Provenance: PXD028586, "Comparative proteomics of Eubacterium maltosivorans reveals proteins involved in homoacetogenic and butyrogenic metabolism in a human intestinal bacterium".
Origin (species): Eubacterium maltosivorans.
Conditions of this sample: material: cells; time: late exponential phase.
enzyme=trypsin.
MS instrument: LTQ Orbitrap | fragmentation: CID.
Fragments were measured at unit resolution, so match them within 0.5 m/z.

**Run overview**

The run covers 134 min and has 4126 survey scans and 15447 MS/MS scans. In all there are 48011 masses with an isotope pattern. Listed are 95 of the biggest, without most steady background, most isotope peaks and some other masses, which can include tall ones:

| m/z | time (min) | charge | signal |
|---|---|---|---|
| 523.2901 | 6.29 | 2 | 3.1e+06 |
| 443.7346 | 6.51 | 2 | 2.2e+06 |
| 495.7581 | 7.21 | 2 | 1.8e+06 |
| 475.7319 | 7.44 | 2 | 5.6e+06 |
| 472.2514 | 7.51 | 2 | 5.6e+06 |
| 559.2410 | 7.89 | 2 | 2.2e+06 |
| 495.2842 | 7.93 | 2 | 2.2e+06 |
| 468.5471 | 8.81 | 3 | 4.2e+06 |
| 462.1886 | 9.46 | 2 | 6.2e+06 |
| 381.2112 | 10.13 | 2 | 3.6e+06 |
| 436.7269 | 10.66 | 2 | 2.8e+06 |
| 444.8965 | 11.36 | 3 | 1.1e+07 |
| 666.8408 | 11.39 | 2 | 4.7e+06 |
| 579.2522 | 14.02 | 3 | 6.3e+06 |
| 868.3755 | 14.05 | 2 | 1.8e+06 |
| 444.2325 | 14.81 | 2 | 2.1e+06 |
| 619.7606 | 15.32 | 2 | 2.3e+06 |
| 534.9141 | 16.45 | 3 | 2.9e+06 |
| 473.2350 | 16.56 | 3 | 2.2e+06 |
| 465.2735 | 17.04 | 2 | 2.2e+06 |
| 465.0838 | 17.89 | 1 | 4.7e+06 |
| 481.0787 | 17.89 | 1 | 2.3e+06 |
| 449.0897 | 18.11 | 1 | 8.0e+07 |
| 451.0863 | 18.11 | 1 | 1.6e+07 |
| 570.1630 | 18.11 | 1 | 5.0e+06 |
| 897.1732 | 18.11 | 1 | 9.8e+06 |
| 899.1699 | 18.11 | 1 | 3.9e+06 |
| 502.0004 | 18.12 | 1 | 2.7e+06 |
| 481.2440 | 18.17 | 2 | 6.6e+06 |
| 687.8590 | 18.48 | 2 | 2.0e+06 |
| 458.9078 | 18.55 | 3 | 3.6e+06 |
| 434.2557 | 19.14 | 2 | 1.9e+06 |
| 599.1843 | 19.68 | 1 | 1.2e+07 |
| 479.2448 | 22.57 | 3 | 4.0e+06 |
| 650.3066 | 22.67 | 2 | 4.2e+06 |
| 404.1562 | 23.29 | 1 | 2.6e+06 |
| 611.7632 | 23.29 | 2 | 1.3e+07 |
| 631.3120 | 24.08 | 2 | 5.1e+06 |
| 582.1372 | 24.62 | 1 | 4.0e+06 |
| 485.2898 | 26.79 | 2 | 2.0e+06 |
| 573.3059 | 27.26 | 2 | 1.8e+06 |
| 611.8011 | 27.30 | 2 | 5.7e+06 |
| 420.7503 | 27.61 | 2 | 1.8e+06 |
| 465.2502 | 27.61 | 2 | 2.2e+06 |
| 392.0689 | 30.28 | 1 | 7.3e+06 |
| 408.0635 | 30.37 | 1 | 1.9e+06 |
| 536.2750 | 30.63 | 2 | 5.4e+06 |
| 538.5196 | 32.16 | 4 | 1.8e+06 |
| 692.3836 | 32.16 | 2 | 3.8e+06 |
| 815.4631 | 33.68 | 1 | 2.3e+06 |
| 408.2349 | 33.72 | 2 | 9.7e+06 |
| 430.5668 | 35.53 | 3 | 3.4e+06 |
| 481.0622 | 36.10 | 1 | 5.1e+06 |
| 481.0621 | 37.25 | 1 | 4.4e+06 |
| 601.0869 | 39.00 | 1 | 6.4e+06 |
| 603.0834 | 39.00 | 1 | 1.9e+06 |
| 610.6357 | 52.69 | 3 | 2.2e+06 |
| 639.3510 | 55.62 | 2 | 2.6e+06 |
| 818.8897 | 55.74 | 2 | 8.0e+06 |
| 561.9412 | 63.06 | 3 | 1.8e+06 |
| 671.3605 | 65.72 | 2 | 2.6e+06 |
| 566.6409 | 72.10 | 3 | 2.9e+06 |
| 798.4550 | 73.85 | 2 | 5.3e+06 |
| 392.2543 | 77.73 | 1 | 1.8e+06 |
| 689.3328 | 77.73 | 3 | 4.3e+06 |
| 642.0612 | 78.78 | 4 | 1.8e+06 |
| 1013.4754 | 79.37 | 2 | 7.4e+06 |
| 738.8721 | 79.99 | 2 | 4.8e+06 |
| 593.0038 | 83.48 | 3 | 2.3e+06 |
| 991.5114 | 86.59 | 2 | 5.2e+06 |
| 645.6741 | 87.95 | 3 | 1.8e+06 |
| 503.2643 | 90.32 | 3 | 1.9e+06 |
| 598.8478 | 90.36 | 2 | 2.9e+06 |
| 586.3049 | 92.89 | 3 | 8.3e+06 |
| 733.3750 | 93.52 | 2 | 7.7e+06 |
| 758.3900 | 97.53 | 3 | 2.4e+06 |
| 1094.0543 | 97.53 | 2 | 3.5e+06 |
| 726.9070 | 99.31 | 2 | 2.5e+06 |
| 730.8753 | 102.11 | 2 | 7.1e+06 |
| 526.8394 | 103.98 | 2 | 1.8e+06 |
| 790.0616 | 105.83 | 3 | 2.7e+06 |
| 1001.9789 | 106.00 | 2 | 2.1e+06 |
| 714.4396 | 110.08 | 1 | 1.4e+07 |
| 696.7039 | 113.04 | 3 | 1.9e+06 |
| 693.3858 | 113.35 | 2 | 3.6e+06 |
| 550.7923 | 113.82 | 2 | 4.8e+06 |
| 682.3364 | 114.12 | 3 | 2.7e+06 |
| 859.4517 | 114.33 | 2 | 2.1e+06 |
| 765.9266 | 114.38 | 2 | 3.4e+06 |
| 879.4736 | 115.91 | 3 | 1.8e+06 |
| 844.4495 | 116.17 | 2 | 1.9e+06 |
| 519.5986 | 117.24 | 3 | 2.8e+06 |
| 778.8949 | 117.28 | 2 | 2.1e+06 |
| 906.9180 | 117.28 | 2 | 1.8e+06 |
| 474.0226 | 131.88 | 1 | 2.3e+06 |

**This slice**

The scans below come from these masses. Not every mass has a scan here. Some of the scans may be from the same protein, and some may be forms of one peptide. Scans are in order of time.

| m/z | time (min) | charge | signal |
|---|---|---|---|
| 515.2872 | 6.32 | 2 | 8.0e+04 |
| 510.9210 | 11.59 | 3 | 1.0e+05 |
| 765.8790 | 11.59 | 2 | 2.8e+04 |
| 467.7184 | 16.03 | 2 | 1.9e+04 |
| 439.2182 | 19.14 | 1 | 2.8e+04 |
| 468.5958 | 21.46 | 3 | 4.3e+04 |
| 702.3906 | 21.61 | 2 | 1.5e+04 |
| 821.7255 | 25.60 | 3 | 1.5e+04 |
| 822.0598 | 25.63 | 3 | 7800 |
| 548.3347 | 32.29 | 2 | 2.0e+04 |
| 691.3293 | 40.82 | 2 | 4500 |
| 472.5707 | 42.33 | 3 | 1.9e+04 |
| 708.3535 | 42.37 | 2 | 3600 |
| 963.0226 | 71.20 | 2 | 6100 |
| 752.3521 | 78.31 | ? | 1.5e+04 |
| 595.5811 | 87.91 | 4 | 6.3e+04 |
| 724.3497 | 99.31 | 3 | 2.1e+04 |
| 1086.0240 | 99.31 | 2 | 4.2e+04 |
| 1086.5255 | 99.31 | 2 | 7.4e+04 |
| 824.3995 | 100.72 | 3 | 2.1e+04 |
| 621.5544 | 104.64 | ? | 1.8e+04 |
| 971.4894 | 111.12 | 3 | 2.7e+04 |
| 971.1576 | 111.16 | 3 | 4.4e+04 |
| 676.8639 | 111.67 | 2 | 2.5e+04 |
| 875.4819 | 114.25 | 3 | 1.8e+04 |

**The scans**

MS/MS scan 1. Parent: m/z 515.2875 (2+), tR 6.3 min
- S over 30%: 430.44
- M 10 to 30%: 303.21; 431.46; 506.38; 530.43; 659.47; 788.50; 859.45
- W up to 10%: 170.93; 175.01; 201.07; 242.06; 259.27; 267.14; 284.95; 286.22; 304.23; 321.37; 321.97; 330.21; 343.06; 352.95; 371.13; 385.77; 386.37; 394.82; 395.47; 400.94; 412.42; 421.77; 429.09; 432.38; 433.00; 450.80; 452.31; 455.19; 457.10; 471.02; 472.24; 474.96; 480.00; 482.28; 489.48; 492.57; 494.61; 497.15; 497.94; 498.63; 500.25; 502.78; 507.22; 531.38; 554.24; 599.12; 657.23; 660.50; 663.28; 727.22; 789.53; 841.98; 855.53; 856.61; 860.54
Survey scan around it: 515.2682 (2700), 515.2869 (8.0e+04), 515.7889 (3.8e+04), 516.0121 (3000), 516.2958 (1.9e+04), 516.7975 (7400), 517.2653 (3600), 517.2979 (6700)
Sequence: AVAEEVKQR 0.99
Fragment ions: [(175.01, "y1"), (286.22, "y2-17"), (303.21, "y2"), (330.21, "y5(2+)"), (394.82, "y6(2+)"), (430.44, "y7(2+)"), (480.00, "y8(2+)"), (482.28, "b5-18"), (500.25, "b5"), (506.38, "precursor-18(2+)"), (530.43, "y4"), (531.38, "y4 isotope"), (659.47, "y5"), (660.50, "y5 isotope"), (788.50, "y6"), (789.53, "y6 isotope"), (855.53, "b8"), (856.61, "b8 isotope"), (859.45, "y7"), (860.54, "y7 isotope")]

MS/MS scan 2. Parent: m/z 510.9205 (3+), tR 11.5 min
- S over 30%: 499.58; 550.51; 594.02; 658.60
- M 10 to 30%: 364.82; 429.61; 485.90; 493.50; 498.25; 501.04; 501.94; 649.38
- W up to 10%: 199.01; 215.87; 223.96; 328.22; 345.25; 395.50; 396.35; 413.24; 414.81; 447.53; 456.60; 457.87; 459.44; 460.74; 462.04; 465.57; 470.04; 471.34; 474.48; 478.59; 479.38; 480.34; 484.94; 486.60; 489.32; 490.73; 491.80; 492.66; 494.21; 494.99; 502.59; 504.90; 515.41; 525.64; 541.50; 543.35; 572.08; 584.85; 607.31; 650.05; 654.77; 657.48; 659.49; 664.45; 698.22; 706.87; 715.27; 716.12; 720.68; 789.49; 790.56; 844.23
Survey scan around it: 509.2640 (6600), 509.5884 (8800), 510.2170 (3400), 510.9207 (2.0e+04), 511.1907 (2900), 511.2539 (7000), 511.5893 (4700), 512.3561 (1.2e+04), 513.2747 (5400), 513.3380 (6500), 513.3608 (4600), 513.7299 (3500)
Sequence: TNESEIEGRPTAAR 0.99
Fragment ions: [(345.25, "b3"), (364.82, "y7(2+)"), (429.61, "y8(2+)"), (485.90, "y9(2+)"), (498.25, "y5-17"), (499.58, "b9-18(2+)"), (515.41, "y5"), (550.51, "y10(2+)"), (594.02, "y11(2+)"), (649.38, "y12-18(2+)"), (658.60, "y12(2+)")]

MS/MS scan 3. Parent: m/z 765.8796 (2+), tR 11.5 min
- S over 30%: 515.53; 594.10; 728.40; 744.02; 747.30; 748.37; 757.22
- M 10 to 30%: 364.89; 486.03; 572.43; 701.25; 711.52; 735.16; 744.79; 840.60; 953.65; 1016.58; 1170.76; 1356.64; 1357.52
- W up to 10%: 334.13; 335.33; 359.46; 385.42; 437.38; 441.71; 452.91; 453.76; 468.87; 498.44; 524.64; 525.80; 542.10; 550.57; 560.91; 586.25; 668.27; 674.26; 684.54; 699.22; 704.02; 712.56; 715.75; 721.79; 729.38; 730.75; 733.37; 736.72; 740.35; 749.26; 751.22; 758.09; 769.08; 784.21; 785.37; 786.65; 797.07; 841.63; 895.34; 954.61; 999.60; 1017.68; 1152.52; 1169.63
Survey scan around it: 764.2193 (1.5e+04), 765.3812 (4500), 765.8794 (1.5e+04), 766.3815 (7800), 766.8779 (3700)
Same neutral mass as scan 2, at another charge and at about the same time. Recurring here: that scan's y5, y7(2+), y9(2+), y10(2+) and y11(2+).
Sequence: TNESEIEGRPTAAR 0.99
Fragment ions: [(364.89, "y7(2+)"), (486.03, "y9(2+)"), (498.44, "y5-17"), (515.53, "y5"), (550.57, "y10(2+)"), (594.10, "y11(2+)"), (674.26, "b6"), (711.52, "y7-17"), (712.56, "y7-17 isotope"), (728.40, "y7"), (729.38, "y7 isotope"), (757.22, "precursor-18(2+)"), (785.37, "b7-18"), (840.60, "y8-17"), (841.63, "y8-17 isotope"), (953.65, "y9-17"), (954.61, "y9-17 isotope"), (999.60, "b9-17"), (1016.58, "b9"), (1017.68, "b9 isotope"), (1169.63, "y11-17"), (1356.64, "b13"), (1357.52, "b13 isotope")]

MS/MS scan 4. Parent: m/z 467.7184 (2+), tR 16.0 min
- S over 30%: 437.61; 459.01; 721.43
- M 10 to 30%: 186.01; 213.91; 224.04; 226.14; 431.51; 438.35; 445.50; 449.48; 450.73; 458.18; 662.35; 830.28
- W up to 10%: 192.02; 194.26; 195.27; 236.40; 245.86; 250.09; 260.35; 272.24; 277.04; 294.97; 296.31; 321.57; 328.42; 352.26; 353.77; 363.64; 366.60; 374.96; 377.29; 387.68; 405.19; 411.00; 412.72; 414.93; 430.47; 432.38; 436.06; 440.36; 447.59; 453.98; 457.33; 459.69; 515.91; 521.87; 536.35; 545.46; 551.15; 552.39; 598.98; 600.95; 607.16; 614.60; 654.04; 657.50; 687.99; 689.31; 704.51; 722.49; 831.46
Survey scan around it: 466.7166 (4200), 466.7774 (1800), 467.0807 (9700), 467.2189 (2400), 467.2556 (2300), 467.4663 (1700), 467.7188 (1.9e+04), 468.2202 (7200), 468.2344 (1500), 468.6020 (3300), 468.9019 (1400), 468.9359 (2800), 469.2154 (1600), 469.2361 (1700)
Sequence: NVNMDDVK 0.90
Fragment ions: [(186.01, "a2"), (213.91, "b2"), (245.86, "y2"), (607.16, "y5"), (721.43, "y6"), (722.49, "y6 isotope")]

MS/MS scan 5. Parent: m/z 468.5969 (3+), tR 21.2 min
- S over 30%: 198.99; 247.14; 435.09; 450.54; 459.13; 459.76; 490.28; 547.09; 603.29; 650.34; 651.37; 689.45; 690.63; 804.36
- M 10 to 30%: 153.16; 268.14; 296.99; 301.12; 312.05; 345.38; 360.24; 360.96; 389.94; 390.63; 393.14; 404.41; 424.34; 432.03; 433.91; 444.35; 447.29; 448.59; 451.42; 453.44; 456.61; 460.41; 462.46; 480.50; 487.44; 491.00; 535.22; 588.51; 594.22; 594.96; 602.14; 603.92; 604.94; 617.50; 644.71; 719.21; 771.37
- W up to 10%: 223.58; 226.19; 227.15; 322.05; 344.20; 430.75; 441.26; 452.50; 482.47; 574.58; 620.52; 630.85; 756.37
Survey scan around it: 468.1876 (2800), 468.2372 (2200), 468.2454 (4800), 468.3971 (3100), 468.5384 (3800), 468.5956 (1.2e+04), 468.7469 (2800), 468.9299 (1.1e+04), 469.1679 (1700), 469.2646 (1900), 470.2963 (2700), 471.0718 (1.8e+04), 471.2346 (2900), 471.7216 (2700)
Sequence: TPLIISGSGDKSTK 0.99
Fragment ions: [(198.99, "b2"), (312.05, "b3"), (433.91, "y9(2+)"), (435.09, "y13(3+)"), (490.28, "y10(2+)"), (535.22, "b11(2+)"), (547.09, "y11(2+)"), (603.29, "y12(2+)")]

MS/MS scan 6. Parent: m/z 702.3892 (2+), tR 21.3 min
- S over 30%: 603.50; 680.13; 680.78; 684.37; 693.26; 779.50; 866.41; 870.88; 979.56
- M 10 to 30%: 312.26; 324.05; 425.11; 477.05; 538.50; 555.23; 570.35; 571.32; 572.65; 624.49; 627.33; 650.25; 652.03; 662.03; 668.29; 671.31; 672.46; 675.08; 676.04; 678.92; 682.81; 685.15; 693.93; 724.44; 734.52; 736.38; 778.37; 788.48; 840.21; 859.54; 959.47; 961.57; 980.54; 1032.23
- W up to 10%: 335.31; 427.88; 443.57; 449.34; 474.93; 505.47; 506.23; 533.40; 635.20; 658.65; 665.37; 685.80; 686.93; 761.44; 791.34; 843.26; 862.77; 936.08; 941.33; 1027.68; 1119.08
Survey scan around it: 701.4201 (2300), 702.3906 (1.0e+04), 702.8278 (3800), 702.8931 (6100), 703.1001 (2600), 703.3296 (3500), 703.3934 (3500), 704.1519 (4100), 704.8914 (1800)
Sequence: TPLIISGSGDKSTK 0.99
Fragment ions: [(312.26, "b3"), (335.31, "y3"), (538.50, "b5"), (603.50, "y12(2+)"), (635.20, "y6"), (652.03, "y13(2+)"), (665.37, "b7-17"), (693.26, "precursor-18(2+)"), (761.44, "y8-18"), (779.50, "y8"), (866.41, "y9"), (961.57, "y10-18"), (979.56, "y10"), (980.54, "y10 isotope")]

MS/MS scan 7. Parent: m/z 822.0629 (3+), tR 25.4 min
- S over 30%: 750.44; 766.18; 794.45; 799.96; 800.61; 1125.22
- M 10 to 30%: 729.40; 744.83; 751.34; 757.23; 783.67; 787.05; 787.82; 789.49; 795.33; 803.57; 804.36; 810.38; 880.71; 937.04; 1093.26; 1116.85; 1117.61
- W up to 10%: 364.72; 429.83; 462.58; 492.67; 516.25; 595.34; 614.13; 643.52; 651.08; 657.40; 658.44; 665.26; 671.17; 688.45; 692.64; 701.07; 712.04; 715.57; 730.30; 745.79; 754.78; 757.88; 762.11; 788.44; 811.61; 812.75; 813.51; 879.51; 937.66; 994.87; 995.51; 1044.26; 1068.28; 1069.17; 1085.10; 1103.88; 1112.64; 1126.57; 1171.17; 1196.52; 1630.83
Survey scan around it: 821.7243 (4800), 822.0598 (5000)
Sequence: NVNM(+15.99)DDVKTNESEIEGRPTAAR via the M+2 peak 0.95
Fragment ions: [(364.72, "y7(2+)"), (658.44, "y12(2+)"), (715.57, "y13(2+)"), (750.44, "y20(3+)"), (766.18, "y14(2+)"), (783.67, "y21(3+)"), (794.45, "b14-18(2+)"), (803.57, "b14(2+)"), (804.36, "b7"), (879.51, "y16(2+)"), (937.04, "y17(2+)"), (994.87, "y18(2+)"), (1068.28, "y19(2+)"), (1125.22, "y20(2+)")]

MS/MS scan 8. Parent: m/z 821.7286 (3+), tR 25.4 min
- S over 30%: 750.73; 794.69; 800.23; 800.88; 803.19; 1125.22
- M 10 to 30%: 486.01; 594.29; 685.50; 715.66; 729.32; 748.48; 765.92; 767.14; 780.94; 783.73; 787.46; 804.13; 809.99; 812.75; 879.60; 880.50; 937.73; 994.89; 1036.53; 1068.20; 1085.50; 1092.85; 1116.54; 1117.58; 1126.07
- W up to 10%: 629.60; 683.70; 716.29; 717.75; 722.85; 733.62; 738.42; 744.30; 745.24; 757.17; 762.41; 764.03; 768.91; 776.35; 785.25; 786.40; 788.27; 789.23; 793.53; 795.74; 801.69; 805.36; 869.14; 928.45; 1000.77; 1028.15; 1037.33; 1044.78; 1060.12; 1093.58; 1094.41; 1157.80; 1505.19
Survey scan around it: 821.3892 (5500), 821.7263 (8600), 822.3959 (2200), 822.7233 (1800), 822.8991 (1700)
Sequence: NVNM(+15.99)DDVKTNESEIEGRPTAAR via the M+1 peak 0.75; or N(+0.98)VNM(+15.99)DDVKTNESEIEGRPTAAR 0.05
Fragment ions (best match): [(486.01, "y9(2+)"), (594.29, "y11(2+)"), (715.66, "y13(2+)"), (750.73, "y20(3+)"), (765.92, "y14(2+)"), (776.35, "a7"), (783.73, "y21(3+)"), (786.40, "b7-18"), (794.69, "b14-18(2+)"), (803.19, "b14(2+)"), (879.60, "y16(2+)"), (994.89, "y18(2+)"), (1068.20, "y19(2+)"), (1125.22, "y20(2+)")]

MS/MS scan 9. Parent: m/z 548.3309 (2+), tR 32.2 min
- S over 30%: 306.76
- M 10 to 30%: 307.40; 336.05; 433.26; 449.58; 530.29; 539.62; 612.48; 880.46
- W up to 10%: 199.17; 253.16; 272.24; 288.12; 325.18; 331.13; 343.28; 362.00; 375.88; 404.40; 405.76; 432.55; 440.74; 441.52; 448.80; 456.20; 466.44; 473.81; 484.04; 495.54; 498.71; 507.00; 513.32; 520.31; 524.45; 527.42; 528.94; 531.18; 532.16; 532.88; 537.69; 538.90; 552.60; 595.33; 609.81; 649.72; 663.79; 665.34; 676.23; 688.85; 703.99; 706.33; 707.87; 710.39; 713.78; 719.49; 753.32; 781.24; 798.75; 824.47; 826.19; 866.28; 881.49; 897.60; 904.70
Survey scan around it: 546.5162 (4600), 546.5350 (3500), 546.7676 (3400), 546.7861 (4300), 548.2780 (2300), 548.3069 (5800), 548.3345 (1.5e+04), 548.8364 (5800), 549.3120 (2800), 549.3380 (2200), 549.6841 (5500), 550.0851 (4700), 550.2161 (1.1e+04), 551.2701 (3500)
Sequence: VVVADIRAPR 0.90
Fragment ions: [(199.17, "b2"), (272.24, "y2"), (306.76, "y5(2+)"), (325.18, "y3-18"), (343.28, "y3"), (449.58, "y8(2+)"), (498.71, "y9(2+)"), (539.62, "precursor-18(2+)"), (595.33, "y5-17"), (612.48, "y5"), (710.39, "y6-17"), (753.32, "b7"), (824.47, "b8"), (880.46, "y8-17"), (881.49, "y8-17 isotope"), (897.60, "y8")]

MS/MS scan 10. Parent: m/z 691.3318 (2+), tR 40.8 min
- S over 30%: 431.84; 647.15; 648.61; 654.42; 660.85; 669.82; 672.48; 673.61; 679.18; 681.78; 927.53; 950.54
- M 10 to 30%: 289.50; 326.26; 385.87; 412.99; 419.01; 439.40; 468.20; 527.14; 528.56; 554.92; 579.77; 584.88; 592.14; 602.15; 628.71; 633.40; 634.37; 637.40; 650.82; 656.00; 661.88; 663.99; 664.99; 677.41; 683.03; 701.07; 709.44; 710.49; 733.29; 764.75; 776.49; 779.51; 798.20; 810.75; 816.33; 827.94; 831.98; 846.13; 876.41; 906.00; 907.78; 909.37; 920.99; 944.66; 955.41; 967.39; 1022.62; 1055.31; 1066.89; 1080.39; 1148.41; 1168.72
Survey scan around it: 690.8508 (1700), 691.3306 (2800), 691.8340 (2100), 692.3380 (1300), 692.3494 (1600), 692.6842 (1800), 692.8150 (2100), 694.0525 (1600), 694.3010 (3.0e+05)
Sequence: NVLQYDNVM(+15.99)NR 0.90
Fragment ions: [(584.88, "y9(2+)"), (733.29, "b6"), (909.37, "y7-18"), (927.53, "y7"), (1055.31, "y8"), (1168.72, "y9")]

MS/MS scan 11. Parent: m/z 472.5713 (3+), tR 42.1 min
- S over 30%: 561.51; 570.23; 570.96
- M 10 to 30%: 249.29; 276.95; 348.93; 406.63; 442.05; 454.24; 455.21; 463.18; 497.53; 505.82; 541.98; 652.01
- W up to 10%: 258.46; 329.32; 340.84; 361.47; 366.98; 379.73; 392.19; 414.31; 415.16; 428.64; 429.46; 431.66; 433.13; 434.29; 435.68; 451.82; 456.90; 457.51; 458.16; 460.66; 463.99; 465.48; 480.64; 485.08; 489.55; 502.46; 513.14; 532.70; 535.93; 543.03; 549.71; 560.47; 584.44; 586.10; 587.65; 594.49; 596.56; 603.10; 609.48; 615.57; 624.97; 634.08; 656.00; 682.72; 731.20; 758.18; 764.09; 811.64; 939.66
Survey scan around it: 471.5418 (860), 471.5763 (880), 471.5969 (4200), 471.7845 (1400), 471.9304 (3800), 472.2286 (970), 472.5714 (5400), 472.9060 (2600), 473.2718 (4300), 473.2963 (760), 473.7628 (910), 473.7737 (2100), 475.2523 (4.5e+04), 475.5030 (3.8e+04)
Sequence: LYEQADM(+15.99)FVKR 0.99
Fragment ions: [(249.29, "a2"), (276.95, "b2"), (348.93, "y5(2+)"), (406.63, "y6(2+)"), (434.29, "b7(2+)"), (442.05, "y7(2+)"), (505.82, "y8(2+)"), (561.51, "y9-18(2+)"), (570.23, "y9(2+)"), (652.01, "y10(2+)")]

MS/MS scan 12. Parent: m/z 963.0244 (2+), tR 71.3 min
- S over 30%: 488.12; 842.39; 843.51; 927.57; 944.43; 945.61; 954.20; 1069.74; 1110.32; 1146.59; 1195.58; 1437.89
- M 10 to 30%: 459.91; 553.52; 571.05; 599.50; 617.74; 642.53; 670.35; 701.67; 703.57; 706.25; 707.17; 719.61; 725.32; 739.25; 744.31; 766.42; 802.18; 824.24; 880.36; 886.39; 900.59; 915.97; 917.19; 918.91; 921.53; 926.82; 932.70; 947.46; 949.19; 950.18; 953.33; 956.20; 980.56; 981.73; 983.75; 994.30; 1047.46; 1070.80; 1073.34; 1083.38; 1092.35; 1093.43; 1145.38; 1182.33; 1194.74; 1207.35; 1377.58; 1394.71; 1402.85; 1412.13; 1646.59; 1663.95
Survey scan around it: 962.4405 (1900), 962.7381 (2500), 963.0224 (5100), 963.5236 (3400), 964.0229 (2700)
Sequence: TLVAEGATLNLPKEPESR 0.99
Fragment ions: [(488.12, "y4"), (571.05, "b6"), (642.53, "y11(2+) or b7"), (706.25, "y13(2+)"), (725.32, "b8-18"), (842.39, "y7"), (843.51, "y7 isotope"), (954.20, "precursor-18(2+)"), (1069.74, "y9"), (1070.80, "y9 isotope"), (1083.38, "b11"), (1394.71, "y13-17"), (1437.89, "b14"), (1663.95, "b16")]

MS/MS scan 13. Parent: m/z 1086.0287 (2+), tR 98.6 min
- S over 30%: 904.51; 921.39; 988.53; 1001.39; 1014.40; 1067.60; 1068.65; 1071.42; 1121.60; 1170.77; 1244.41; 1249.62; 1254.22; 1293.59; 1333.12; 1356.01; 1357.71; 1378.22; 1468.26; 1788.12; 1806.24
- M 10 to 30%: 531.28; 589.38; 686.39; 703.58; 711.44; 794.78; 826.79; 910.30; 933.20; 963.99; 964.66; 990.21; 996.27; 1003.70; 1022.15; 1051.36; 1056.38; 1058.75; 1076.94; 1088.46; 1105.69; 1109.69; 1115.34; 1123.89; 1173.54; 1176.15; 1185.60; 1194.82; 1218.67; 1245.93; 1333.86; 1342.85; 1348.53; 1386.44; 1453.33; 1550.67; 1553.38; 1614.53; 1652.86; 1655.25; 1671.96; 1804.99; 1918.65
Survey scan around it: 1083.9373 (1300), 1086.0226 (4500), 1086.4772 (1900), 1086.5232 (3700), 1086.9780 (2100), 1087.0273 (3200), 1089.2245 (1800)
Sequence: FIEEVGYYNPC(+71.04)VEPAELK 0.90
Fragment ions: [(686.39, "y6"), (826.79, "y14(2+)"), (1001.39, "b8"), (1003.70, "y17-18(2+)"), (1056.38, "y9"), (1076.94, "precursor-18(2+)"), (1115.34, "b9"), (1170.77, "y10"), (1333.86, "y11"), (1386.44, "b11"), (1614.53, "b13"), (1652.86, "y14")]

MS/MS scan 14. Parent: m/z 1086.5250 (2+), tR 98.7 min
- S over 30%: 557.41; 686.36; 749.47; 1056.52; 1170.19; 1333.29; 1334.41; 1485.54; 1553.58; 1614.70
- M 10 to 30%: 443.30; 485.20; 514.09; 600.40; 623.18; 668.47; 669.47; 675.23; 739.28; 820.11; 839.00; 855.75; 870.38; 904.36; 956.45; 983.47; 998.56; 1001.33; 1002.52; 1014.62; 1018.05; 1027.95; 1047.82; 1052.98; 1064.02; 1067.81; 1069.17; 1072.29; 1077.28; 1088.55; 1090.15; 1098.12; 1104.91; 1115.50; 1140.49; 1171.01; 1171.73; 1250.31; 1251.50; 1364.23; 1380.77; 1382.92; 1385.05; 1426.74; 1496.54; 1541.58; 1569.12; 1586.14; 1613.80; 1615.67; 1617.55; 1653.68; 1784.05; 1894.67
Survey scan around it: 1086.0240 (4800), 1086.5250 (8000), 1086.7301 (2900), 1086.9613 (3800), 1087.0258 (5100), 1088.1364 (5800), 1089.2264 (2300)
Sequence: FIEEVGYYNPC(+71.04)VEPAELK via the M+1 peak 0.90
Fragment ions: [(443.30, "y4-17"), (557.41, "y5"), (600.40, "b5-18"), (675.23, "b6"), (686.36, "y6"), (983.47, "b8-18"), (1001.33, "b8"), (1056.52, "y9"), (1077.28, "precursor-18(2+)"), (1115.50, "b9"), (1170.19, "y10"), (1171.01, "y10 isotope"), (1333.29, "y11"), (1334.41, "y11 isotope"), (1485.54, "b12"), (1496.54, "y12"), (1553.58, "y13"), (1614.70, "b13"), (1615.67, "b13 isotope"), (1894.67, "b16-17")]

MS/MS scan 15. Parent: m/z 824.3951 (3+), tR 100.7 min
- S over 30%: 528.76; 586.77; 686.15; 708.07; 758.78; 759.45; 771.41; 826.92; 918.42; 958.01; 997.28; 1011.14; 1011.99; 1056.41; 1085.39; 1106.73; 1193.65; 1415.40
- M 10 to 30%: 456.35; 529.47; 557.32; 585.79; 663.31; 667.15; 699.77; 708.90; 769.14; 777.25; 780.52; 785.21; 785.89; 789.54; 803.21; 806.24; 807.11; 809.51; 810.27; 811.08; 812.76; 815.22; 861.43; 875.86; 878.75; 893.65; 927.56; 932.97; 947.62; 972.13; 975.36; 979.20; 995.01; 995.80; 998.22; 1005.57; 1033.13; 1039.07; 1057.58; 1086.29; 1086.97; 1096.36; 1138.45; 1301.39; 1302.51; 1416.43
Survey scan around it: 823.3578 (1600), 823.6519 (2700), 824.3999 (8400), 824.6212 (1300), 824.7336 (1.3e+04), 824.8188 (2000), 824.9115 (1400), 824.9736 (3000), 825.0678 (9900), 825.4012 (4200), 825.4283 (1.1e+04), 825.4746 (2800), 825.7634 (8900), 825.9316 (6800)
Compared with scan 13, this peptide measures about 300.12 Da heavier. Shared peaks include scan 13's y6, y9 and y14(2+). Shifted by that mass: that scan's b8 to 1301.39 (b11 here), b9 to 1415.40 (b12 here).
Sequence: DGKFIEEVGYYNPC(+71.04)VEPAELK 0.99
Fragment ions: [(528.76, "y9(2+)"), (557.32, "y5"), (585.79, "y10(2+)"), (667.15, "y11(2+)"), (686.15, "y6"), (708.07, "b12(2+)"), (777.25, "y13(2+)"), (785.21, "y7"), (826.92, "y14(2+)"), (893.65, "b15(2+)"), (918.42, "b8"), (958.01, "b16(2+)"), (975.36, "b9"), (1056.41, "y9"), (1057.58, "y9 isotope"), (1106.73, "b19(2+)"), (1138.45, "b10"), (1301.39, "b11"), (1302.51, "b11 isotope"), (1415.40, "b12"), (1416.43, "b12 isotope")]

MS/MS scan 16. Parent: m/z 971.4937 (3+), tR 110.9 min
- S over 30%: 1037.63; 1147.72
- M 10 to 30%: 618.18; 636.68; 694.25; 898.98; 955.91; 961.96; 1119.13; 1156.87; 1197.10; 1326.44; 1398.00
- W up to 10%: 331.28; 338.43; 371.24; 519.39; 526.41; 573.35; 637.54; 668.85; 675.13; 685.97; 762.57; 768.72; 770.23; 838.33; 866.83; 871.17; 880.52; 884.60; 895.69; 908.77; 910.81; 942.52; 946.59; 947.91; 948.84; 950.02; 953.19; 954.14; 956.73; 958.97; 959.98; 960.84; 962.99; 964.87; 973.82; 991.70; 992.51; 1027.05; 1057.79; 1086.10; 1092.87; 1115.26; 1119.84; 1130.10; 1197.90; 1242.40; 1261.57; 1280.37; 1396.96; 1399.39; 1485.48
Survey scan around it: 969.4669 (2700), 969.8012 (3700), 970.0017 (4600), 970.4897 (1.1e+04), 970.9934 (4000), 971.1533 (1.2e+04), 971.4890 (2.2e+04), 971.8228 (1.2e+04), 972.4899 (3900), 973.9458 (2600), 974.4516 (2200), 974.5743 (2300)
Sequence: FIEEVGYYNPC(+71.04)VEPAELKLDAEAIK via the M+1 peak 0.90
Fragment ions: [(331.28, "y3"), (519.39, "b4"), (618.18, "b5"), (675.13, "b6"), (838.33, "b7"), (898.98, "y16(2+)"), (955.91, "y17(2+)"), (1037.63, "y18(2+)"), (1119.13, "y19(2+)"), (1147.72, "y20(2+)"), (1197.10, "y21(2+)"), (1261.57, "y22(2+)"), (1326.44, "y23(2+) or b23(2+)"), (1485.48, "b12")]

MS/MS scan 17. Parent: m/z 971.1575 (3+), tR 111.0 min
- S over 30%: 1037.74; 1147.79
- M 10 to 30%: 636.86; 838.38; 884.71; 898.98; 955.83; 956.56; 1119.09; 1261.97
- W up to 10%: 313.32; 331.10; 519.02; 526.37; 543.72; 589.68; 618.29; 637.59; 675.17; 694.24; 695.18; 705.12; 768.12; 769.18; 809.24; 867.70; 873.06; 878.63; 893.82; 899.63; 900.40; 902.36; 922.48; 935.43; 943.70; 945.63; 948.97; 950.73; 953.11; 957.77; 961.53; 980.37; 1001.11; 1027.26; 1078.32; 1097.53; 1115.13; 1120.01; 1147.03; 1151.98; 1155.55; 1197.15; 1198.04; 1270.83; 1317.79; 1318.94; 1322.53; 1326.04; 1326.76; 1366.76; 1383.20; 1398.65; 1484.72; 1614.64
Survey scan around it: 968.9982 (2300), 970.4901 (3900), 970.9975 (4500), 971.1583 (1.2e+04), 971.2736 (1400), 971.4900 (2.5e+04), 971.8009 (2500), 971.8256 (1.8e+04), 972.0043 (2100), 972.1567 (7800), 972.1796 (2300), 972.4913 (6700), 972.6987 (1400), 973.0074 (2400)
Relative to scan 13, the neutral mass is about 740.41 Da heavier. Recurring here: scan 13's b9 and b13. Shifted by that mass, divided by the ion's charge: that scan's y14(2+) to 1197.15 (y21(2+) here).
Sequence: FIEEVGYYNPC(+71.04)VEPAELKLDAEAIK 0.99
Fragment ions: [(331.10, "y3"), (519.02, "b4"), (618.29, "b5"), (675.17, "b6"), (694.24, "b11(2+)"), (838.38, "b7"), (884.71, "y23(3+)"), (898.98, "y16(2+)"), (955.83, "y17(2+)"), (956.56, "b16(2+)"), (1037.74, "y18(2+)"), (1097.53, "b9-18"), (1115.13, "b9"), (1119.09, "y19(2+)"), (1147.79, "y20(2+)"), (1197.15, "y21(2+)"), (1261.97, "y22(2+)"), (1326.04, "y23(2+)"), (1326.76, "b23(2+)"), (1614.64, "b13")]

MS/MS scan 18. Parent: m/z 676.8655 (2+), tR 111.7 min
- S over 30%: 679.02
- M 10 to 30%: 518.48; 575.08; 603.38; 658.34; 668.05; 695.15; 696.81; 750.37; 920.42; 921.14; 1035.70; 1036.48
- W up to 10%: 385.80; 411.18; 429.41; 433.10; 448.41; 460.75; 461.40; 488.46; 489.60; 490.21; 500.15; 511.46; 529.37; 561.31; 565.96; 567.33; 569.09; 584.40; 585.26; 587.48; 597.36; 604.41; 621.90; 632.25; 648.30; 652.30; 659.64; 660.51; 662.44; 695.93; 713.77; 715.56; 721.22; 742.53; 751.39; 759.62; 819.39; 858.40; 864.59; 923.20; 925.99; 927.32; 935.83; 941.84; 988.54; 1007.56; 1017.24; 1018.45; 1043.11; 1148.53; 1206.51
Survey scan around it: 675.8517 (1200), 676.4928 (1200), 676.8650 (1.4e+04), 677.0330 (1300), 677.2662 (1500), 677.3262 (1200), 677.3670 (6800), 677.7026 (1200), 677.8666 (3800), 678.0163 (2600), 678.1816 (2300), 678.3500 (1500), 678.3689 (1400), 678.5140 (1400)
Sequence: GFLDGIFDVNKK 0.99
Fragment ions: [(433.10, "b4"), (460.75, "y8(2+)"), (488.46, "y4"), (490.21, "b5"), (518.48, "y9(2+)"), (565.96, "y10-18(2+)"), (575.08, "y10(2+)"), (603.38, "y5 or b6"), (648.30, "y11(2+)"), (668.05, "precursor-18(2+)"), (750.37, "y6 or b7"), (920.42, "y8"), (1018.45, "y9-17"), (1035.70, "y9"), (1148.53, "y10"), (1206.51, "b11")]

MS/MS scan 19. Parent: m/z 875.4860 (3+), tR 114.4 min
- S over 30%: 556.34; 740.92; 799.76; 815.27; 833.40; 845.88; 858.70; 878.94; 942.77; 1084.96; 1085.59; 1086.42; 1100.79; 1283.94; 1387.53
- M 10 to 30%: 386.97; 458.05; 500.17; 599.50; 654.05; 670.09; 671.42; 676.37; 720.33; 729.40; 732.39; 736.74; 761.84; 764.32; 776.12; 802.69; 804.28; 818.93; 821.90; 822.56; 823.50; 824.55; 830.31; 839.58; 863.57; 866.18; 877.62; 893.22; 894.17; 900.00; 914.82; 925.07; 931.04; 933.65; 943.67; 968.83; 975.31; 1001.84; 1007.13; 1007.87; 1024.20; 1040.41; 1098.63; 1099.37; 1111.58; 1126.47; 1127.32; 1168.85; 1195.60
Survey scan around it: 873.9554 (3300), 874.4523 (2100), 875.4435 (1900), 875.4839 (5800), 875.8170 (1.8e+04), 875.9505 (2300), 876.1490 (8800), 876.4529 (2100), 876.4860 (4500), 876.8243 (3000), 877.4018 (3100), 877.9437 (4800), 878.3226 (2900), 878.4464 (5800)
Sequence: LDAEAIKGWLAN(+0.98)GAKPTDTVQALLK 0.60
Fragment ions: [(386.97, "y7(2+)"), (500.17, "b5"), (671.42, "y6 or y13(2+)"), (729.40, "y14(2+)"), (764.32, "y15(2+)"), (799.76, "y23(3+)"), (818.93, "b16(2+)"), (942.77, "y18(2+)"), (1085.59, "y10"), (1086.42, "y10 isotope"), (1098.63, "y21(2+)"), (1126.47, "b22(2+)"), (1195.60, "y11-18")]

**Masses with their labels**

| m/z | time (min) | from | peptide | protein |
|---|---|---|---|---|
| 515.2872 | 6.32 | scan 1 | AVAEEVKQR | secA |
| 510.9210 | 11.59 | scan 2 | TNESEIEGRPTAAR | secA |
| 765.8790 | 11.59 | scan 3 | TNESEIEGRPTAAR | secA |
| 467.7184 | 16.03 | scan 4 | NVNMDDVK | secA |
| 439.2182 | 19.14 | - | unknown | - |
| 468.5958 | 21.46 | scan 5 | TPLIISGSGDKSTK | secA |
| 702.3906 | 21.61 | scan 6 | TPLIISGSGDKSTK | secA |
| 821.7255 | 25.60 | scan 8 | NVNM(+15.99)DDVKTNESEIEGRPTAAR via the M+1 peak (uncertain) | secA, if the peptide is right |
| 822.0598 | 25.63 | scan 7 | NVNM(+15.99)DDVKTNESEIEGRPTAAR via the M+2 peak | secA |
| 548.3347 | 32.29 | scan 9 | VVVADIRAPR | rpsP |
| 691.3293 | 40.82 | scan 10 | NVLQYDNVM(+15.99)NR | secA |
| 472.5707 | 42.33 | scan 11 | LYEQADM(+15.99)FVKR | secA |
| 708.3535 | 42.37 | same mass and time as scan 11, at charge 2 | LYEQADM(+15.99)FVKR | secA |
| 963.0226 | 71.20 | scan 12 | TLVAEGATLNLPKEPESR | secA |
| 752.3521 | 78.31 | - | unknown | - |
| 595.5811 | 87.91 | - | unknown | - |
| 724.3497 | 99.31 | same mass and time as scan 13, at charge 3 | FIEEVGYYNPC(+71.04)VEPAELK | rpsP |
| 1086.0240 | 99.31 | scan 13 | FIEEVGYYNPC(+71.04)VEPAELK | rpsP |
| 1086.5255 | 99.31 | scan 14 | FIEEVGYYNPC(+71.04)VEPAELK via the M+1 peak | rpsP |
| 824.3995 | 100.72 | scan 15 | DGKFIEEVGYYNPC(+71.04)VEPAELK | rpsP |
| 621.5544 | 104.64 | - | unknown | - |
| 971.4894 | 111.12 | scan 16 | FIEEVGYYNPC(+71.04)VEPAELKLDAEAIK via the M+1 peak | rpsP |
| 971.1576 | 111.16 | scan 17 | FIEEVGYYNPC(+71.04)VEPAELKLDAEAIK | rpsP |
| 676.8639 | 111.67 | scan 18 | GFLDGIFDVNKK | secA |
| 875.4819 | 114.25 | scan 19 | LDAEAIKGWLAN(+0.98)GAKPTDTVQALLK (uncertain) | rpsP, if the peptide is right |

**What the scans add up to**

- Scans 1, 2, 3, 4, 5, 6, 7, 10, 11, 12 and 18: 9 peptides of Protein translocase subunit SecA (secA, A0A4P9CCC2). These scans cover residues 2-13, 218-242, 432-440, 610-620, 679-696 and 804-825 of its 851 residues. Scan 8 may belong here too.
- Scans 9, 13, 14, 15, 16 and 17: 4 peptides of Small ribosomal subunit protein bS16 (rpsP, A0A4P9CFH9). These scans cover residues 20-57 of its 81 residues. Scan 19 may belong here too.